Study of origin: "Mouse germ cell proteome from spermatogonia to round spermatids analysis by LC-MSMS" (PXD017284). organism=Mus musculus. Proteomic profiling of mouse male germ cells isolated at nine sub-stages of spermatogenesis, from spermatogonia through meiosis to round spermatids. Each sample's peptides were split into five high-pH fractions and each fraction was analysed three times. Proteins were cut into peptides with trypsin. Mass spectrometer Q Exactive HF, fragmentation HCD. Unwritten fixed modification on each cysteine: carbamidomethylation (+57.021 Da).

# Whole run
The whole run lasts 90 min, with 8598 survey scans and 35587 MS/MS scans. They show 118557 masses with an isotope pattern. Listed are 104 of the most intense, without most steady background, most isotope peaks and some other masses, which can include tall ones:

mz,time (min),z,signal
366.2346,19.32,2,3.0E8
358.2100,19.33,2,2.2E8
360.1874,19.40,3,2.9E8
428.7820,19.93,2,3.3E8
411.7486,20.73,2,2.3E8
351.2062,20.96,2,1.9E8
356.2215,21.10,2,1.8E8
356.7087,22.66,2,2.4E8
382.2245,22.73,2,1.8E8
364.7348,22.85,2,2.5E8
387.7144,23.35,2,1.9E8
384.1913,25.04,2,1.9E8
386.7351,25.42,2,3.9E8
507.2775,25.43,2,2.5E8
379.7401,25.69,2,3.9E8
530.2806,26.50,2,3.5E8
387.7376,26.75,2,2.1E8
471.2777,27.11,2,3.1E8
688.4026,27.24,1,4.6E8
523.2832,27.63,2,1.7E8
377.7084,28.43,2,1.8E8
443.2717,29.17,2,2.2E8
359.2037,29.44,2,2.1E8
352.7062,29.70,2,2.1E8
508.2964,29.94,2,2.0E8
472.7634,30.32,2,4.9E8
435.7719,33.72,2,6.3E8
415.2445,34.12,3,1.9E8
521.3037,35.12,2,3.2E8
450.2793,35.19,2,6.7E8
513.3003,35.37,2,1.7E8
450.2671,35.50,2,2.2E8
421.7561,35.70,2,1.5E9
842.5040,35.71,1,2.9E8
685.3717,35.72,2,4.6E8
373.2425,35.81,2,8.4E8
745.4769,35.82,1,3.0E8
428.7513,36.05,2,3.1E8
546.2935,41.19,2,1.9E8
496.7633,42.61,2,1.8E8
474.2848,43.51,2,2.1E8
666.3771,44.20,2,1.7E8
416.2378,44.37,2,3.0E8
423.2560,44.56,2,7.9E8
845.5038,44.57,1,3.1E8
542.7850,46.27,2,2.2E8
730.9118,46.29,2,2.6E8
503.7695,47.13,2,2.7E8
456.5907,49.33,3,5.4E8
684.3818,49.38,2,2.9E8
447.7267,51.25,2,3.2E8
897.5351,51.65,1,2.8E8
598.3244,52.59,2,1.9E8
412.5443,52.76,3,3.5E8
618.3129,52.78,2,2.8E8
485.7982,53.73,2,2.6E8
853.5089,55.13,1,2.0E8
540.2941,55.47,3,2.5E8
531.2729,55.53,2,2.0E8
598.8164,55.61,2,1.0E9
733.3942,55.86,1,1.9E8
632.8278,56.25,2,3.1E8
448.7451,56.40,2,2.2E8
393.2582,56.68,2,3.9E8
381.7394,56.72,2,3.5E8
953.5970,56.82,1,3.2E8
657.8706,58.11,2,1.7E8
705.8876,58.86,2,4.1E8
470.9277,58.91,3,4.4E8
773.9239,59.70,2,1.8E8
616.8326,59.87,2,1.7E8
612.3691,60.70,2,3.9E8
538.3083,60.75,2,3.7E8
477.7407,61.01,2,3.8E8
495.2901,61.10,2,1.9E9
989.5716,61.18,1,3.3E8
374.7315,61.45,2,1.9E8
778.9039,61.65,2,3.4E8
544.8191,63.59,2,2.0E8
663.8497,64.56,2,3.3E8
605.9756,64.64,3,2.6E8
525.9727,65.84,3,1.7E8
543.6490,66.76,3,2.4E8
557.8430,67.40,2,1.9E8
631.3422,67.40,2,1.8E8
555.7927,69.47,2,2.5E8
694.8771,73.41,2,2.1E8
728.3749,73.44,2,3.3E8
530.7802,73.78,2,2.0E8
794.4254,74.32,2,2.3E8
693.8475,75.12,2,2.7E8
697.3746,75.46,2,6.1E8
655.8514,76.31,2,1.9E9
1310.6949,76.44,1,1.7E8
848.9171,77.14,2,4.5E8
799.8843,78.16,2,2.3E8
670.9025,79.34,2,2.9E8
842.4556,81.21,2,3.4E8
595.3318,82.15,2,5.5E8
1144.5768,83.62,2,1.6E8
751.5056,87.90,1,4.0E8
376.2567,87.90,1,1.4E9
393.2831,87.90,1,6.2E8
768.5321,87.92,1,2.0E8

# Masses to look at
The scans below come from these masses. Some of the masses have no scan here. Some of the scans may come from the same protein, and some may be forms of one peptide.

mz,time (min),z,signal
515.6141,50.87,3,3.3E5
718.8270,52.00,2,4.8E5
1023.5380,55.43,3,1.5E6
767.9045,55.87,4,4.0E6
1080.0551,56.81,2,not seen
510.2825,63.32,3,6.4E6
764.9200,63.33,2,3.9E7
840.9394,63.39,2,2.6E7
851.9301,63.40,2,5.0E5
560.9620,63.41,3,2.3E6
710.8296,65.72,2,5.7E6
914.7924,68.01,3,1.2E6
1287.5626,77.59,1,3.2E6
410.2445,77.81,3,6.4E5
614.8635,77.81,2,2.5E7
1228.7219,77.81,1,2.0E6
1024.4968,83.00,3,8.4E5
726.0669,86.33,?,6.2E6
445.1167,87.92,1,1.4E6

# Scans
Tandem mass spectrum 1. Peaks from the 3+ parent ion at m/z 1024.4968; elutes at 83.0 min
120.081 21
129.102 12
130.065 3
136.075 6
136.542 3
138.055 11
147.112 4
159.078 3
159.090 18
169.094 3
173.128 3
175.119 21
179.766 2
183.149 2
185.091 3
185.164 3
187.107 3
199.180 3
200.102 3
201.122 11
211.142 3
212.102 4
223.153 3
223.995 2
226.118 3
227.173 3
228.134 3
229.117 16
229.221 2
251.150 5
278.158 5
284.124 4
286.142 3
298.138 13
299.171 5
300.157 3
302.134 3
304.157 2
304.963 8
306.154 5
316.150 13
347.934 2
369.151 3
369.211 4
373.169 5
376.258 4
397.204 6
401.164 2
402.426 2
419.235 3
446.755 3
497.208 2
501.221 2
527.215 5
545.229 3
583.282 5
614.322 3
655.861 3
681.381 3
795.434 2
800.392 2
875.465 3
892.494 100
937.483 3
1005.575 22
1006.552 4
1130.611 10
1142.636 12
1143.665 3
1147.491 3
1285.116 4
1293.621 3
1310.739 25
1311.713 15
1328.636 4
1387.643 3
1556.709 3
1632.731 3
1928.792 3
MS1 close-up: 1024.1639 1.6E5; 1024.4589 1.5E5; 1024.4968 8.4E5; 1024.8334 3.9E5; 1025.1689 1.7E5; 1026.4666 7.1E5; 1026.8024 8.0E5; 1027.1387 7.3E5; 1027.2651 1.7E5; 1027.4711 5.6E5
Fragment annotation: 120.081 -> imm(F) | 159.090 -> imm(W) | 169.094 -> internal PA | 175.119 -> y(1) | 183.149 -> internal LP-28 | 187.107 -> internal SV | 200.102 -> internal AQ | 201.122 -> a(2) | 211.142 -> internal LP | 223.153 -> internal HL-28 | 229.117 -> b(2) | 251.150 -> internal HL | 284.124 -> internal DSV-18 | 298.138 -> b(3)-18 | 299.171 -> internal VAQ | 302.134 -> internal DSV | 304.157 -> y(2) | 306.154 -> internal PAH | 316.150 -> b(3) | 373.169 -> internal DSVA | 397.204 -> b(4)-18 | 419.235 -> internal PAHL | 446.755 -> y(8)^2+ | 583.282 -> y(5) | 614.322 -> b(6) | 655.861 -> y(12)^2+ | 795.434 -> y(7) | 800.392 -> b(7) | 875.465 -> y(8)-17 | 892.494 -> y(8) | 937.483 -> y(16)^2+ | 1005.575 -> y(9) | 1142.636 -> y(10) | 1310.739 -> y(12) | 1328.636 -> y(22)^2+
Proposed sequence: LDSVAQWMEHFETWPAHLPIVAHAER via the M+1 peak
Confidence: 0.99
Could also be: none in contention

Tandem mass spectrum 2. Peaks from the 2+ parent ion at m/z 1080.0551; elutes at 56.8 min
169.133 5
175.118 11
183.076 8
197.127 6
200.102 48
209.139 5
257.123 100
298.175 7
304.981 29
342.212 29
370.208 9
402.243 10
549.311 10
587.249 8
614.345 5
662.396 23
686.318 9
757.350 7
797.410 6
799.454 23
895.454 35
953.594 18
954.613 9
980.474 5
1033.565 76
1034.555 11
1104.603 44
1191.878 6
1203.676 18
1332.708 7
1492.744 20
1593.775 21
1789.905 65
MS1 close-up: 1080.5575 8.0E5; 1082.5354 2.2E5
Fragment annotation: 169.133 -> internal PV-28 | 175.118 -> y(1) | 183.076 -> b(2)-17 | 197.127 -> internal PV | 200.102 -> b(2) | 257.123 -> b(3) | 298.175 -> internal PVT | 342.212 -> a(4) | 370.208 -> b(4) | 402.243 -> y(3) | 549.311 -> y(4) | 587.249 -> internal PVTCE | 662.396 -> y(5) | 686.318 -> internal PVTCEV | 799.454 -> y(6) | 895.454 -> y(15)^2+ | 1033.565 -> y(8) | 1104.603 -> y(9) | 1203.676 -> y(10) | 1332.708 -> y(11) | 1492.744 -> y(12) | 1593.775 -> y(13) | 1789.905 -> y(15)
Proposed sequence: AQGLPVTCEVAPHHLFLNR
Confidence: 0.99
Could also be: none in contention

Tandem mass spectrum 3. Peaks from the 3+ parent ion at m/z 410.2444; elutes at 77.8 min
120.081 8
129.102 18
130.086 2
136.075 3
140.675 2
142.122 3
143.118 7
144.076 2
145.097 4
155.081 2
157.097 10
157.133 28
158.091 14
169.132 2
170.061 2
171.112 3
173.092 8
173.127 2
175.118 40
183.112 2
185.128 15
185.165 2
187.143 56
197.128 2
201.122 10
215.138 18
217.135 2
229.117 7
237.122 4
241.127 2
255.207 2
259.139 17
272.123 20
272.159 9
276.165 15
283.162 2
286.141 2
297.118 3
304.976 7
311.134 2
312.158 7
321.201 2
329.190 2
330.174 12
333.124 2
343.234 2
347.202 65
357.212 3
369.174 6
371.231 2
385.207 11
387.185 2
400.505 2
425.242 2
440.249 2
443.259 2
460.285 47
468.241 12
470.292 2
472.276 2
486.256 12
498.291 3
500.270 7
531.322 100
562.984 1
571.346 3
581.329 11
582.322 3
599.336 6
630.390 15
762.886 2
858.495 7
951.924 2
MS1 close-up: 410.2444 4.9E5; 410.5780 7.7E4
Fragment annotation: 129.102 -> internal GV-28 | 143.118 -> internal LG-28 | 145.097 -> internal AT-28 | 155.081 -> internal AT-18 | 157.097 -> internal GV | 157.133 -> internal AL-28 | 158.091 -> y(1)-17 | 171.112 -> internal LG | 173.092 -> internal AT | 175.118 -> y(1) | 185.128 -> internal AL | 187.143 -> a(2) | 197.128 -> b(2)-18 | 201.122 -> internal DL-28 | 215.138 -> b(2) | 229.117 -> internal DL | 259.139 -> y(2)-17 | 272.123 -> internal GVD | 272.159 -> b(3) | 276.165 -> y(2) | 329.190 -> y(3)-18 | 330.174 -> y(3)-17 | 343.234 -> a(4) | 347.202 -> y(3) | 357.212 -> internal ALAT | 371.231 -> b(4) | 385.207 -> internal LGVD | 443.259 -> y(4)-17 | 460.285 -> y(4) | 468.241 -> b(5)-18 | 486.256 -> b(5) | 531.322 -> y(5) | 571.346 -> a(6) | 581.329 -> b(6)-18 | 599.336 -> b(6) | 630.390 -> y(6) | 858.495 -> y(8)
Proposed sequence: TLGVDLVALATR
Confidence: 0.99
Could also be: none in contention

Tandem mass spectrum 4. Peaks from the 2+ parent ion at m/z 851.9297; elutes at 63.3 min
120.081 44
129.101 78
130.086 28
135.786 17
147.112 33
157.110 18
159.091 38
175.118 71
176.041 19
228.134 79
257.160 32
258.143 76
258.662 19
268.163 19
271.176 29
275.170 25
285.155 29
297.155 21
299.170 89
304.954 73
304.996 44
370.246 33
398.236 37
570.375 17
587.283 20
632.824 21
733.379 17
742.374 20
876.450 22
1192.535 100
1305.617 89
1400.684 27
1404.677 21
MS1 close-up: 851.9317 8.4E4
Fragment annotation: 120.081 -> imm(F) | 129.101 -> y(1)-18 | 130.086 -> y(1)-17 | 147.112 -> y(1) | 228.134 -> b(3) | 257.160 -> y(2)-18 | 258.143 -> y(2)-17 | 271.176 -> a(4) | 275.170 -> y(2) | 285.155 -> internal GGAV | 299.170 -> b(4) | 398.236 -> b(5) | 1192.535 -> y(11) | 1305.617 -> y(12) | 1404.677 -> y(13)
Proposed sequence: LGGAVLSFSEATSSVQK and a sodium ion in place of a proton (+21.982 Da), position not fixed by the fragments
Confidence: 0.40
Could also be: anything else - 0.60

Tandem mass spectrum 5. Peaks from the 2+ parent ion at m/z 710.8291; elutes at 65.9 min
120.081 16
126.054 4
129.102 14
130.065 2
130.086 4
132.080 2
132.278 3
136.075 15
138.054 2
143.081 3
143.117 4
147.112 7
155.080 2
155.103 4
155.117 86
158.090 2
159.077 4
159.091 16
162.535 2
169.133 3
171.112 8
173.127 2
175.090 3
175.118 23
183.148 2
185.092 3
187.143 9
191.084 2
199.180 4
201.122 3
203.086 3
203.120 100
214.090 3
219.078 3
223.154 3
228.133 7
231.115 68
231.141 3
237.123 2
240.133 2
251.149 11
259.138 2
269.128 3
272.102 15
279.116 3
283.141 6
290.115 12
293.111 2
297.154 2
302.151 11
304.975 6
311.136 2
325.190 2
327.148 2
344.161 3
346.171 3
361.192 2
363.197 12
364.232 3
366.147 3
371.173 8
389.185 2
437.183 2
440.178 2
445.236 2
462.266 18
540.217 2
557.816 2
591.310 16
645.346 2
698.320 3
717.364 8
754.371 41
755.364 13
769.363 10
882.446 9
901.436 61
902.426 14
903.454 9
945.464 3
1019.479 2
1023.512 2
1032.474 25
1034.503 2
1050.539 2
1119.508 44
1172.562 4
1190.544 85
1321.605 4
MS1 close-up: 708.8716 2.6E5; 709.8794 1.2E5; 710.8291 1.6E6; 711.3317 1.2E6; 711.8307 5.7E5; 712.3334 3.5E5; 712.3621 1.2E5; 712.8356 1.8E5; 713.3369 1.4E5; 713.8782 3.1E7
Fragment annotation: 120.081 -> imm(F) | 136.075 -> imm(Y) | 158.090 -> y(1)-17 | 159.077 -> internal AS | 175.118 -> y(1) | 191.084 -> internal SM-28 | 203.120 -> a(2) | 219.078 -> internal SM | 231.115 -> b(2) | 259.138 -> y(2)-17 | 279.116 -> internal MF | 283.141 -> internal FY-28 | 290.115 -> internal MAS | 293.111 -> internal YE | 302.151 -> b(3) | 311.136 -> internal FY | 346.171 -> y(3)-17 | 363.197 -> y(3) | 366.147 -> internal SMF | 371.173 -> b(4)-18 | 389.185 -> b(4) | 437.183 -> internal ASMF | 440.178 -> internal FYE | 445.236 -> y(4)-17 | 462.266 -> y(4) | 591.310 -> y(5) | 754.371 -> y(6) | 901.436 -> y(7) | 1032.474 -> y(8) | 1119.508 -> y(9) | 1190.544 -> y(10) | 1321.605 -> y(11)
Proposed sequence: VMASMFYEVSTR
Confidence: 0.99
Could also be: none in contention

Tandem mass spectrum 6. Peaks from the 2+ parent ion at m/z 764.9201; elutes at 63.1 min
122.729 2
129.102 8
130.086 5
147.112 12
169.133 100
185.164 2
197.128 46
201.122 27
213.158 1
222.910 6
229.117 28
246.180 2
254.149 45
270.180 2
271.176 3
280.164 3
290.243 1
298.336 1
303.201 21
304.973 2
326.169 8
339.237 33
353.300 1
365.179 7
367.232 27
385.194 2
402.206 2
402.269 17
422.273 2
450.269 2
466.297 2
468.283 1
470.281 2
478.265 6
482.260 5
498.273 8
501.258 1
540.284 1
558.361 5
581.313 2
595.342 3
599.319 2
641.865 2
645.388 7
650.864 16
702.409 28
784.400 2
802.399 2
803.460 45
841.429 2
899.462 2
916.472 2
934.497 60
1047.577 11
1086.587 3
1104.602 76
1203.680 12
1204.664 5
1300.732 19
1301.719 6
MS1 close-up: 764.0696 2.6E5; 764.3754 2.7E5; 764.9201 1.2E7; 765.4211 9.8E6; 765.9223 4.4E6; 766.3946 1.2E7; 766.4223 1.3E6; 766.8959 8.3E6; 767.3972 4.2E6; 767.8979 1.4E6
Fragment annotation: 129.102 -> y(1)-18 | 130.086 -> y(1)-17 | 147.112 -> y(1) | 169.133 -> internal PV-28 | 197.128 -> internal PV | 201.122 -> a(2) | 229.117 -> b(2) | 246.180 -> y(2) | 254.149 -> internal PVG | 270.180 -> internal VGL | 303.201 -> y(3) | 326.169 -> b(3) | 367.232 -> internal PVGL | 402.269 -> y(4) | 482.260 -> b(5) | 498.273 -> internal PVGLM | 558.361 -> y(6) | 595.342 -> b(6) | 599.319 -> internal PVGLMT | 641.865 -> y(14)-18^2+ | 645.388 -> y(7) | 650.864 -> y(14)^2+ | 702.409 -> y(8) | 803.460 -> y(9) | 934.497 -> y(10) | 1047.577 -> y(11) | 1086.587 -> y(12)-18 | 1104.602 -> y(12) | 1203.680 -> y(13) | 1300.732 -> y(14)
Proposed sequence: VEPVGLMTGSGVVGVK
Confidence: 0.99
Could also be: none in contention

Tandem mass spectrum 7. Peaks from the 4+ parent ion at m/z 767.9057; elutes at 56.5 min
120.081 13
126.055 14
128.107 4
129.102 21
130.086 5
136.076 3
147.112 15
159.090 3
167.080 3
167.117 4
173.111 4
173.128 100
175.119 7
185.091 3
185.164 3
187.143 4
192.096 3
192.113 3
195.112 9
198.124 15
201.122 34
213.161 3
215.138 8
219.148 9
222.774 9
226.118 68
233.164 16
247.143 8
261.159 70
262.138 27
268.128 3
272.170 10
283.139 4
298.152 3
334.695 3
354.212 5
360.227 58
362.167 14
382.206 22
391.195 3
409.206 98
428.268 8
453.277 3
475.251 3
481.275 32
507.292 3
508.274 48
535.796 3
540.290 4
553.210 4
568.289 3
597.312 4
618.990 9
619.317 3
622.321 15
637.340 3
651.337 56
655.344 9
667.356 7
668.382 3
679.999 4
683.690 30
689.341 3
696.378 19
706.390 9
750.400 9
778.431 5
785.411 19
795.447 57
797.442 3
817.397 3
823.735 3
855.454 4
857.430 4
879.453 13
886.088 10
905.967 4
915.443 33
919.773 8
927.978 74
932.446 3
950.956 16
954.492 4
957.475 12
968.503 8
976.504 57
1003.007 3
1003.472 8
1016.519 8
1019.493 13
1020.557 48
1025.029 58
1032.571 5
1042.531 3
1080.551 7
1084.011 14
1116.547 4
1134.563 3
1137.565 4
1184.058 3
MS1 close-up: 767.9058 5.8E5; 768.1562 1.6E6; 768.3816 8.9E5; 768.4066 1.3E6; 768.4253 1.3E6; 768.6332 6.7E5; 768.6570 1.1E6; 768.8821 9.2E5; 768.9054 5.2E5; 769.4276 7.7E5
Fragment annotation: 159.090 -> imm(W) | 175.119 -> y(1) | 262.138 -> b(4)-17^2+ | 272.170 -> y(2) | 283.139 -> internal PQG | 298.152 -> b(2)-17 | 382.206 -> internal PQGV | 428.268 -> y(3) | 481.275 -> internal PQGVV | 535.796 -> y(9)^2+ | 540.290 -> b(4) | 597.312 -> b(5) | 618.990 -> y(17)^3+ | 637.340 -> y(5)-17 | 651.337 -> y(18)^3+ | 668.382 -> a(6) | 683.690 -> y(19)^3+ | 696.378 -> b(6) | 750.400 -> b(14)^2+ | 785.411 -> y(14)^2+ | 795.447 -> b(7) | 879.453 -> y(16)^2+ | 927.978 -> y(17)^2+ | 976.504 -> y(18)^2+ | 1016.519 -> y(19)-17^2+ | 1020.557 -> b(9) | 1025.029 -> y(19)^2+ | 1080.551 -> y(20)-17^2+
Proposed sequence: KWPQGVVPQPPPSTPATTEITTTPERPR
Confidence: 0.90
Could also be: none in contention

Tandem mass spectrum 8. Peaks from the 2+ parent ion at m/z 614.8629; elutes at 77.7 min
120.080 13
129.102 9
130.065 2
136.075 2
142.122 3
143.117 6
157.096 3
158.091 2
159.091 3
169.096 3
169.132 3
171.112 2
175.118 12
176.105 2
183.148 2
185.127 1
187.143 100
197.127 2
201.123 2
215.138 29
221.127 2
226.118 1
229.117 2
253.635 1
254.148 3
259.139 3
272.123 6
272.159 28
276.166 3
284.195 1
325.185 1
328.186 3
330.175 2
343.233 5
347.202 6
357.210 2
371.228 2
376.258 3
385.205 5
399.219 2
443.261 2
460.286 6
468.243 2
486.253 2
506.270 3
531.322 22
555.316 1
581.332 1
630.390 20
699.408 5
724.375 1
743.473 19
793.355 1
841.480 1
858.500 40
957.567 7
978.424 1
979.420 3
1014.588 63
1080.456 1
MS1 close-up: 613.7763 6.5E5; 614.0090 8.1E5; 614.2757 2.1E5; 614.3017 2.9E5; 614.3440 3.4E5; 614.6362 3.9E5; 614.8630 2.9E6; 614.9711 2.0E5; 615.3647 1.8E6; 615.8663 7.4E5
The same neutral mass as scan 3, in a different charge state and at about the same time. Shared peaks include scan 3's b(5), y(1), y(2), y(3), y(4), y(5), y(6) and y(8).
Fragment annotation: 129.102 -> internal GV-28 | 143.117 -> internal LG-28 | 157.096 -> internal GV | 158.091 -> y(1)-17 | 171.112 -> internal LG | 175.118 -> y(1) | 185.127 -> internal AL | 187.143 -> a(2) | 197.127 -> b(2)-18 | 201.123 -> internal DL-28 | 215.138 -> b(2) | 229.117 -> internal DL | 254.148 -> b(3)-18 | 259.139 -> y(2)-17 | 272.123 -> internal GVD | 272.159 -> b(3) | 276.166 -> y(2) | 284.195 -> internal LVA | 328.186 -> internal VDL | 330.175 -> y(3)-17 | 343.233 -> a(4) | 347.202 -> y(3) | 357.210 -> internal ALAT | 371.228 -> b(4) | 385.205 -> internal LGVD | 399.219 -> internal DLVA | 443.261 -> y(4)-17 | 460.286 -> y(4) | 468.243 -> b(5)-18 | 486.253 -> b(5) | 531.322 -> y(5) | 581.332 -> b(6)-18 | 630.390 -> y(6) | 743.473 -> y(7) | 841.480 -> y(8)-17 | 858.500 -> y(8) | 957.567 -> y(9) | 1014.588 -> y(10)
Proposed sequence: TLGVDLVALATR
Confidence: 0.99
Could also be: none in contention

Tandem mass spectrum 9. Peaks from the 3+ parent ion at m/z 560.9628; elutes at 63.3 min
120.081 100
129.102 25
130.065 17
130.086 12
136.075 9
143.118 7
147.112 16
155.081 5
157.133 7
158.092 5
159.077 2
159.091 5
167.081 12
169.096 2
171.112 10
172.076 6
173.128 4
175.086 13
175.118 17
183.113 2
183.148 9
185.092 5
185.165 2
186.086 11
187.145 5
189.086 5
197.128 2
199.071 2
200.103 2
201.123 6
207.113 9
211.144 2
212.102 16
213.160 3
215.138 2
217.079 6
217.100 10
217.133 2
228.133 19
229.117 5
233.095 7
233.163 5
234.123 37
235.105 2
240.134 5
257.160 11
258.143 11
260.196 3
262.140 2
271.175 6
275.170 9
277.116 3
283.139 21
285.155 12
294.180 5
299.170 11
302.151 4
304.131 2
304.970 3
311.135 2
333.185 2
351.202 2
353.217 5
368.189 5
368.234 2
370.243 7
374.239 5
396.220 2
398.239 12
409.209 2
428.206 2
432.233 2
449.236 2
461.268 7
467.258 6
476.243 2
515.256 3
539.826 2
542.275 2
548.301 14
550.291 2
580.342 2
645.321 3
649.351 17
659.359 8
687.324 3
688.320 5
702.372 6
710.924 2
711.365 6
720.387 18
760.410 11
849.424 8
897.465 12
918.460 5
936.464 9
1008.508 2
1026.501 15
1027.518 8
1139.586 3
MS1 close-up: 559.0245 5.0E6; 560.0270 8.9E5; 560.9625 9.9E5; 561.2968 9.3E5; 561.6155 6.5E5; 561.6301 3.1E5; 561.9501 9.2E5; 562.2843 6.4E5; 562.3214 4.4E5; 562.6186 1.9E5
Fragment annotation: 120.081 -> imm(F) | 129.102 -> y(1)-18 | 130.086 -> y(1)-17 | 143.118 -> a(2) | 147.112 -> y(1) | 171.112 -> b(2) | 186.086 -> internal GGA | 228.133 -> b(3) | 257.160 -> y(2)-18 | 258.143 -> y(2)-17 | 271.175 -> a(4) | 275.170 -> y(2) | 285.155 -> internal GGAV | 299.170 -> b(4) | 370.243 -> a(5) | 374.239 -> y(3) | 398.239 -> b(5) | 461.268 -> y(4) | 542.275 -> y(10)^2+ | 548.301 -> y(5) | 580.342 -> b(7)-18 | 649.351 -> y(6) | 702.372 -> y(7)-18 | 720.387 -> y(7) | 849.424 -> y(8) | 918.460 -> y(9)-18 | 936.464 -> y(9)
Proposed sequence: LGGAVLSFSEATSSVQK
Confidence: 0.99
Could also be: none in contention
Probably mixed in: NFPNAIEHTVQWAR (3+), giving 175.118 -> y(1) | 432.233 -> y(3) | 659.359 -> y(5) | 760.410 -> y(6) | 897.465 -> y(7) | 1139.586 -> y(9)

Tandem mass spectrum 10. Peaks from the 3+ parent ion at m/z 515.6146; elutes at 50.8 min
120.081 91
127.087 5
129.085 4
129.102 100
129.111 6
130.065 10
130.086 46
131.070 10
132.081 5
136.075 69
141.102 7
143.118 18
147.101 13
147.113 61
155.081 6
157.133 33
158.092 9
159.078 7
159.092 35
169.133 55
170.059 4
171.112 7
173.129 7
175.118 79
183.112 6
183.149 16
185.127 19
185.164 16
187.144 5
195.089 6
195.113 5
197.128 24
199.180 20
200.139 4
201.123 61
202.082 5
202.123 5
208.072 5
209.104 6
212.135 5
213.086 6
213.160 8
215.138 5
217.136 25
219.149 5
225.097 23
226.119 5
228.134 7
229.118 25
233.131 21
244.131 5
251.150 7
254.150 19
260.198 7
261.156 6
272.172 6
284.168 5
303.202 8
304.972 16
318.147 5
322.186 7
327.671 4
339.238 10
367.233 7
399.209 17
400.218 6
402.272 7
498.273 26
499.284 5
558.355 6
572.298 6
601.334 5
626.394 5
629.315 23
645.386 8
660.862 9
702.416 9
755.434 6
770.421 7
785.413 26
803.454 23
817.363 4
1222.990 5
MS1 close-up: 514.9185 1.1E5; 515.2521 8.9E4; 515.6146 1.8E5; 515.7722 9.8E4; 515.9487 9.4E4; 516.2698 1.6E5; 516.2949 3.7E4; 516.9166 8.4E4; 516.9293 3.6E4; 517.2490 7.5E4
Compared with scan 6, the neutral mass is about 16.00 Da heavier. The peaks in common include scan 6's b(2), y(1), y(3), y(4), y(6), y(7), y(8) and y(9).
Fragment annotation: 129.102 -> y(1)-18 | 130.086 -> y(1)-17 | 147.113 -> y(1) | 201.123 -> a(2) | 229.118 -> b(2) | 303.202 -> y(3) | 402.272 -> y(4) | 558.355 -> y(6) | 601.334 -> y(13)-18^2+ | 645.386 -> y(7) | 702.416 -> y(8) | 803.454 -> y(9)
Proposed sequence: VEPVGLM(ox)TGSGVVGVK
Confidence: 0.99
Could also be: none in contention

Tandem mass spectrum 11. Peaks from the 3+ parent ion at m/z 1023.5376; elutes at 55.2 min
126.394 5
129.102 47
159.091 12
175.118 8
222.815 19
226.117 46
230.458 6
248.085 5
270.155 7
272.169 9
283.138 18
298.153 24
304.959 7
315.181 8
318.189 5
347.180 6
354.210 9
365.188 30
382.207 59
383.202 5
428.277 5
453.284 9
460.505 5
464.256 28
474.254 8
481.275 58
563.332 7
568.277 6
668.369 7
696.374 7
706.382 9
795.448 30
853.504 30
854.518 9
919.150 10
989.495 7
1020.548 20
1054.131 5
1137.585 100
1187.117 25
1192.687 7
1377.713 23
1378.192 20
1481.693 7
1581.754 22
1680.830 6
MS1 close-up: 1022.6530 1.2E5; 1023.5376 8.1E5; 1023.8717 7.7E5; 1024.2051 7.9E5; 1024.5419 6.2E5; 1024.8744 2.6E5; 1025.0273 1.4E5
Same neutral mass as scan 7, in a different charge state. Shared peaks include scan 7's b(6), b(7), b(9), y(1), y(2) and y(3).
Fragment annotation: 159.091 -> imm(W) | 175.118 -> y(1) | 270.155 -> y(4)-18^2+ | 272.169 -> y(2) | 283.138 -> internal PQG | 298.153 -> b(2)-17 | 315.181 -> b(2) | 365.188 -> internal PER-18 | 382.207 -> internal PQGV | 383.202 -> internal PER | 428.277 -> y(3) | 481.275 -> internal PQGVV | 696.374 -> b(6) | 795.448 -> b(7) | 1020.548 -> b(9) | 1137.585 -> y(21)^2+ | 1187.117 -> y(22)^2+ | 1377.713 -> y(26)^2+
Proposed sequence: KWPQGVVPQPPPSTPATTEITTTPERPR
Confidence: 0.90
Could also be: none in contention

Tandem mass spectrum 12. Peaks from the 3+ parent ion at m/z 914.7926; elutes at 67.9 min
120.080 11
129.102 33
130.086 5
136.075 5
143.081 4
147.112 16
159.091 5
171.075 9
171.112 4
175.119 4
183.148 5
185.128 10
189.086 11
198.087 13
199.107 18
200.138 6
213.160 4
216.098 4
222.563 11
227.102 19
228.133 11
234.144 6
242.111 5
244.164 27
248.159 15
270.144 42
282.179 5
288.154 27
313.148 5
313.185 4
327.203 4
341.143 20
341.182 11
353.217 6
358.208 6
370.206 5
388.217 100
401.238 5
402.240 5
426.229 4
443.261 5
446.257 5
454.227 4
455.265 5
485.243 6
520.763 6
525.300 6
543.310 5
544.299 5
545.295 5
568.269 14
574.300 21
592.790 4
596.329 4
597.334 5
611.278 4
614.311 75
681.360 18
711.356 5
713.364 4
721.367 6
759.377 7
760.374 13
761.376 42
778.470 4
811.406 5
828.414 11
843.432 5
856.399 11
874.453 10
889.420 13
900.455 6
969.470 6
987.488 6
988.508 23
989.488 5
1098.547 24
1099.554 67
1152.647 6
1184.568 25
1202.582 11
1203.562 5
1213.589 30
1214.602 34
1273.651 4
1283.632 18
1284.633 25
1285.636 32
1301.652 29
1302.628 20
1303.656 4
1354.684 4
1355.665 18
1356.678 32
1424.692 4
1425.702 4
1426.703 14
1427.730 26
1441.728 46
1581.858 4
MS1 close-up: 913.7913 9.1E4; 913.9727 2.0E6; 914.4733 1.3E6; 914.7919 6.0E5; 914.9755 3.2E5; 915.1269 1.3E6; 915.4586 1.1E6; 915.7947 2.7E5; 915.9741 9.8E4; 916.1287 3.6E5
Fragment annotation: 120.080 -> imm(F) | 129.102 -> y(1)-18 | 130.086 -> y(1)-17 | 147.112 -> y(1) | 171.112 -> internal AV | 198.087 -> internal AGS-18 | 199.107 -> internal PT | 200.138 -> b(2) | 216.098 -> internal AGS | 227.102 -> internal PE | 228.133 -> internal NL | 234.144 -> y(2) | 242.111 -> internal PGS | 270.144 -> internal PTA | 282.179 -> b(3)-17 | 341.143 -> internal PEN | 341.182 -> internal GSVP | 358.208 -> internal LFP | 370.206 -> y(4)-18 | 388.217 -> y(4) | 426.229 -> b(5)-17 | 443.261 -> b(5) | 454.227 -> internal PENL | 485.243 -> b(11)-18^2+ | 520.763 -> b(12)-18^2+ | 568.269 -> internal PENLN | 574.300 -> b(6) | 592.790 -> b(14)-18^2+ | 614.311 -> y(6) | 721.367 -> y(13)^2+ | 761.376 -> y(7) | 843.432 -> b(9) | 874.453 -> y(8) | 900.455 -> b(10) | 969.470 -> b(11)-18 | 987.488 -> b(11) | 988.508 -> y(9) | 1184.568 -> b(14)-18 | 1202.582 -> b(14) | 1213.589 -> y(25)-18^2+ | 1273.651 -> a(15) | 1283.632 -> b(15)-18 | 1284.633 -> b(15)-17 | 1285.636 -> b(15)-17 isotope | 1301.652 -> b(15) | 1424.692 -> y(13)-17 | 1425.702 -> y(13)-17 isotope | 1441.728 -> y(13)
Proposed sequence: KAVGSMPTAGSAGSVPENLNLFPEPGSK
Confidence: 0.99
Could also be: none in contention

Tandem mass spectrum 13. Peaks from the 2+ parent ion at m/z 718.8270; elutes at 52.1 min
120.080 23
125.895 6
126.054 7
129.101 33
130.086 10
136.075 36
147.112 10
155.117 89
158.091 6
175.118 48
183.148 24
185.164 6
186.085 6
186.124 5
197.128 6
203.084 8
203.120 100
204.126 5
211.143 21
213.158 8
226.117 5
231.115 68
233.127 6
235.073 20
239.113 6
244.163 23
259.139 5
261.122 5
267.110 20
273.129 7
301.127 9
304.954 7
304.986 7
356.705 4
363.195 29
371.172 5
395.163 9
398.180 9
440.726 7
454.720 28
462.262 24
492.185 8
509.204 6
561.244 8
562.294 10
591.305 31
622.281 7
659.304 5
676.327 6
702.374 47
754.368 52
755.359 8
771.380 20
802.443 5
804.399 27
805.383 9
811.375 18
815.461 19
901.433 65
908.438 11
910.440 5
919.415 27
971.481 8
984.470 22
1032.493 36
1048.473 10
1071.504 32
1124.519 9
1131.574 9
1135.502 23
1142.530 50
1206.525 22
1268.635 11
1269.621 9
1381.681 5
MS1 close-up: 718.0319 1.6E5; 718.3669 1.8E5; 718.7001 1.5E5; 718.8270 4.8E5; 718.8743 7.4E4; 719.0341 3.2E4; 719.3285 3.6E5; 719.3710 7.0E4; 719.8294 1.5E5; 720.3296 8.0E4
Relative to scan 5, the neutral mass is about 16.00 Da heavier. Recurring here: scan 5's b(2), y(1), y(3), y(4), y(5), y(6) and y(7). Shifted by that mass: scan 5's y(8) to 1048.473, y(9) to 1135.502, y(10) to 1206.525.
Fragment annotation: 120.080 -> imm(F) | 136.075 -> imm(Y) | 158.091 -> y(1)-17 | 175.118 -> y(1) | 203.120 -> a(2) | 204.126 -> a(2) isotope | 231.115 -> b(2) | 259.139 -> y(2)-17 | 363.195 -> y(3) | 371.172 -> b(4)-18 | 462.262 -> y(4) | 591.305 -> y(5) | 754.368 -> y(6) | 901.433 -> y(7) | 984.470 -> y(8)-64 | 1048.473 -> y(8) | 1071.504 -> y(9)-64 | 1135.502 -> y(9) | 1206.525 -> y(10)
Proposed sequence: VMASM(ox)FYEVSTR
Confidence: 0.99
Could also be: none in contention
Probably mixed in: IPPYHYIHVLDQNSNVSR (3+), giving 211.143 -> b(2) | 562.294 -> y(5) | 771.380 -> b(6) | 919.415 -> y(8) | 1032.493 -> y(9) | 1131.574 -> y(10)

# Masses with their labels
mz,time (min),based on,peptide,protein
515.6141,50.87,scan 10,VEPVGLM(ox)TGSGVVGVK,Cad
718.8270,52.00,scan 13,VMASM(ox)FYEVSTR,Cad
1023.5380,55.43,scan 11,KWPQGVVPQPPPSTPATTEITTTPERPR,Cad
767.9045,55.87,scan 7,KWPQGVVPQPPPSTPATTEITTTPERPR,Cad
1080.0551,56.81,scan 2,AQGLPVTCEVAPHHLFLNR,Cad
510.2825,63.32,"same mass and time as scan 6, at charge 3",VEPVGLMTGSGVVGVK,Cad
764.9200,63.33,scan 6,VEPVGLMTGSGVVGVK,Cad
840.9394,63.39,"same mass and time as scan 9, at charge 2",LGGAVLSFSEATSSVQK,Cad
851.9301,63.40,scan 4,LGGAVLSFSEATSSVQK + a sodium ion in place of a proton (+21.982 Da) (site open) (only a guess),"Cad, if the peptide is right"
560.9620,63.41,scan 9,LGGAVLSFSEATSSVQK,Cad
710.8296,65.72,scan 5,VMASMFYEVSTR,Cad
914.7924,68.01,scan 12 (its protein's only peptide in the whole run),KAVGSMPTAGSAGSVPENLNLFPEPGSK,Smap2 (rests on one peptide)
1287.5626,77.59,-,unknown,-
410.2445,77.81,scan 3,TLGVDLVALATR,Cad
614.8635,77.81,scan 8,TLGVDLVALATR,Cad
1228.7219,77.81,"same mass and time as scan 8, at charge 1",TLGVDLVALATR,Cad
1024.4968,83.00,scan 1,LDSVAQWMEHFETWPAHLPIVAHAER via the M+1 peak,Cad
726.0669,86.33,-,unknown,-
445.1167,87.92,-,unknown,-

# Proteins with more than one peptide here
- Scans 1, 2, 3, 5, 6, 7, 8, 9, 10, 11 and 13: 7 peptides of Multifunctional protein CAD (Cad, B2RQC6). These scans cover residues 1229-1240, 1247-1262, 1568-1593, 1629-1647, 1811-1838, 1964-1975 and 1987-2003 of its 2225 residues. Scan 4 may belong here too.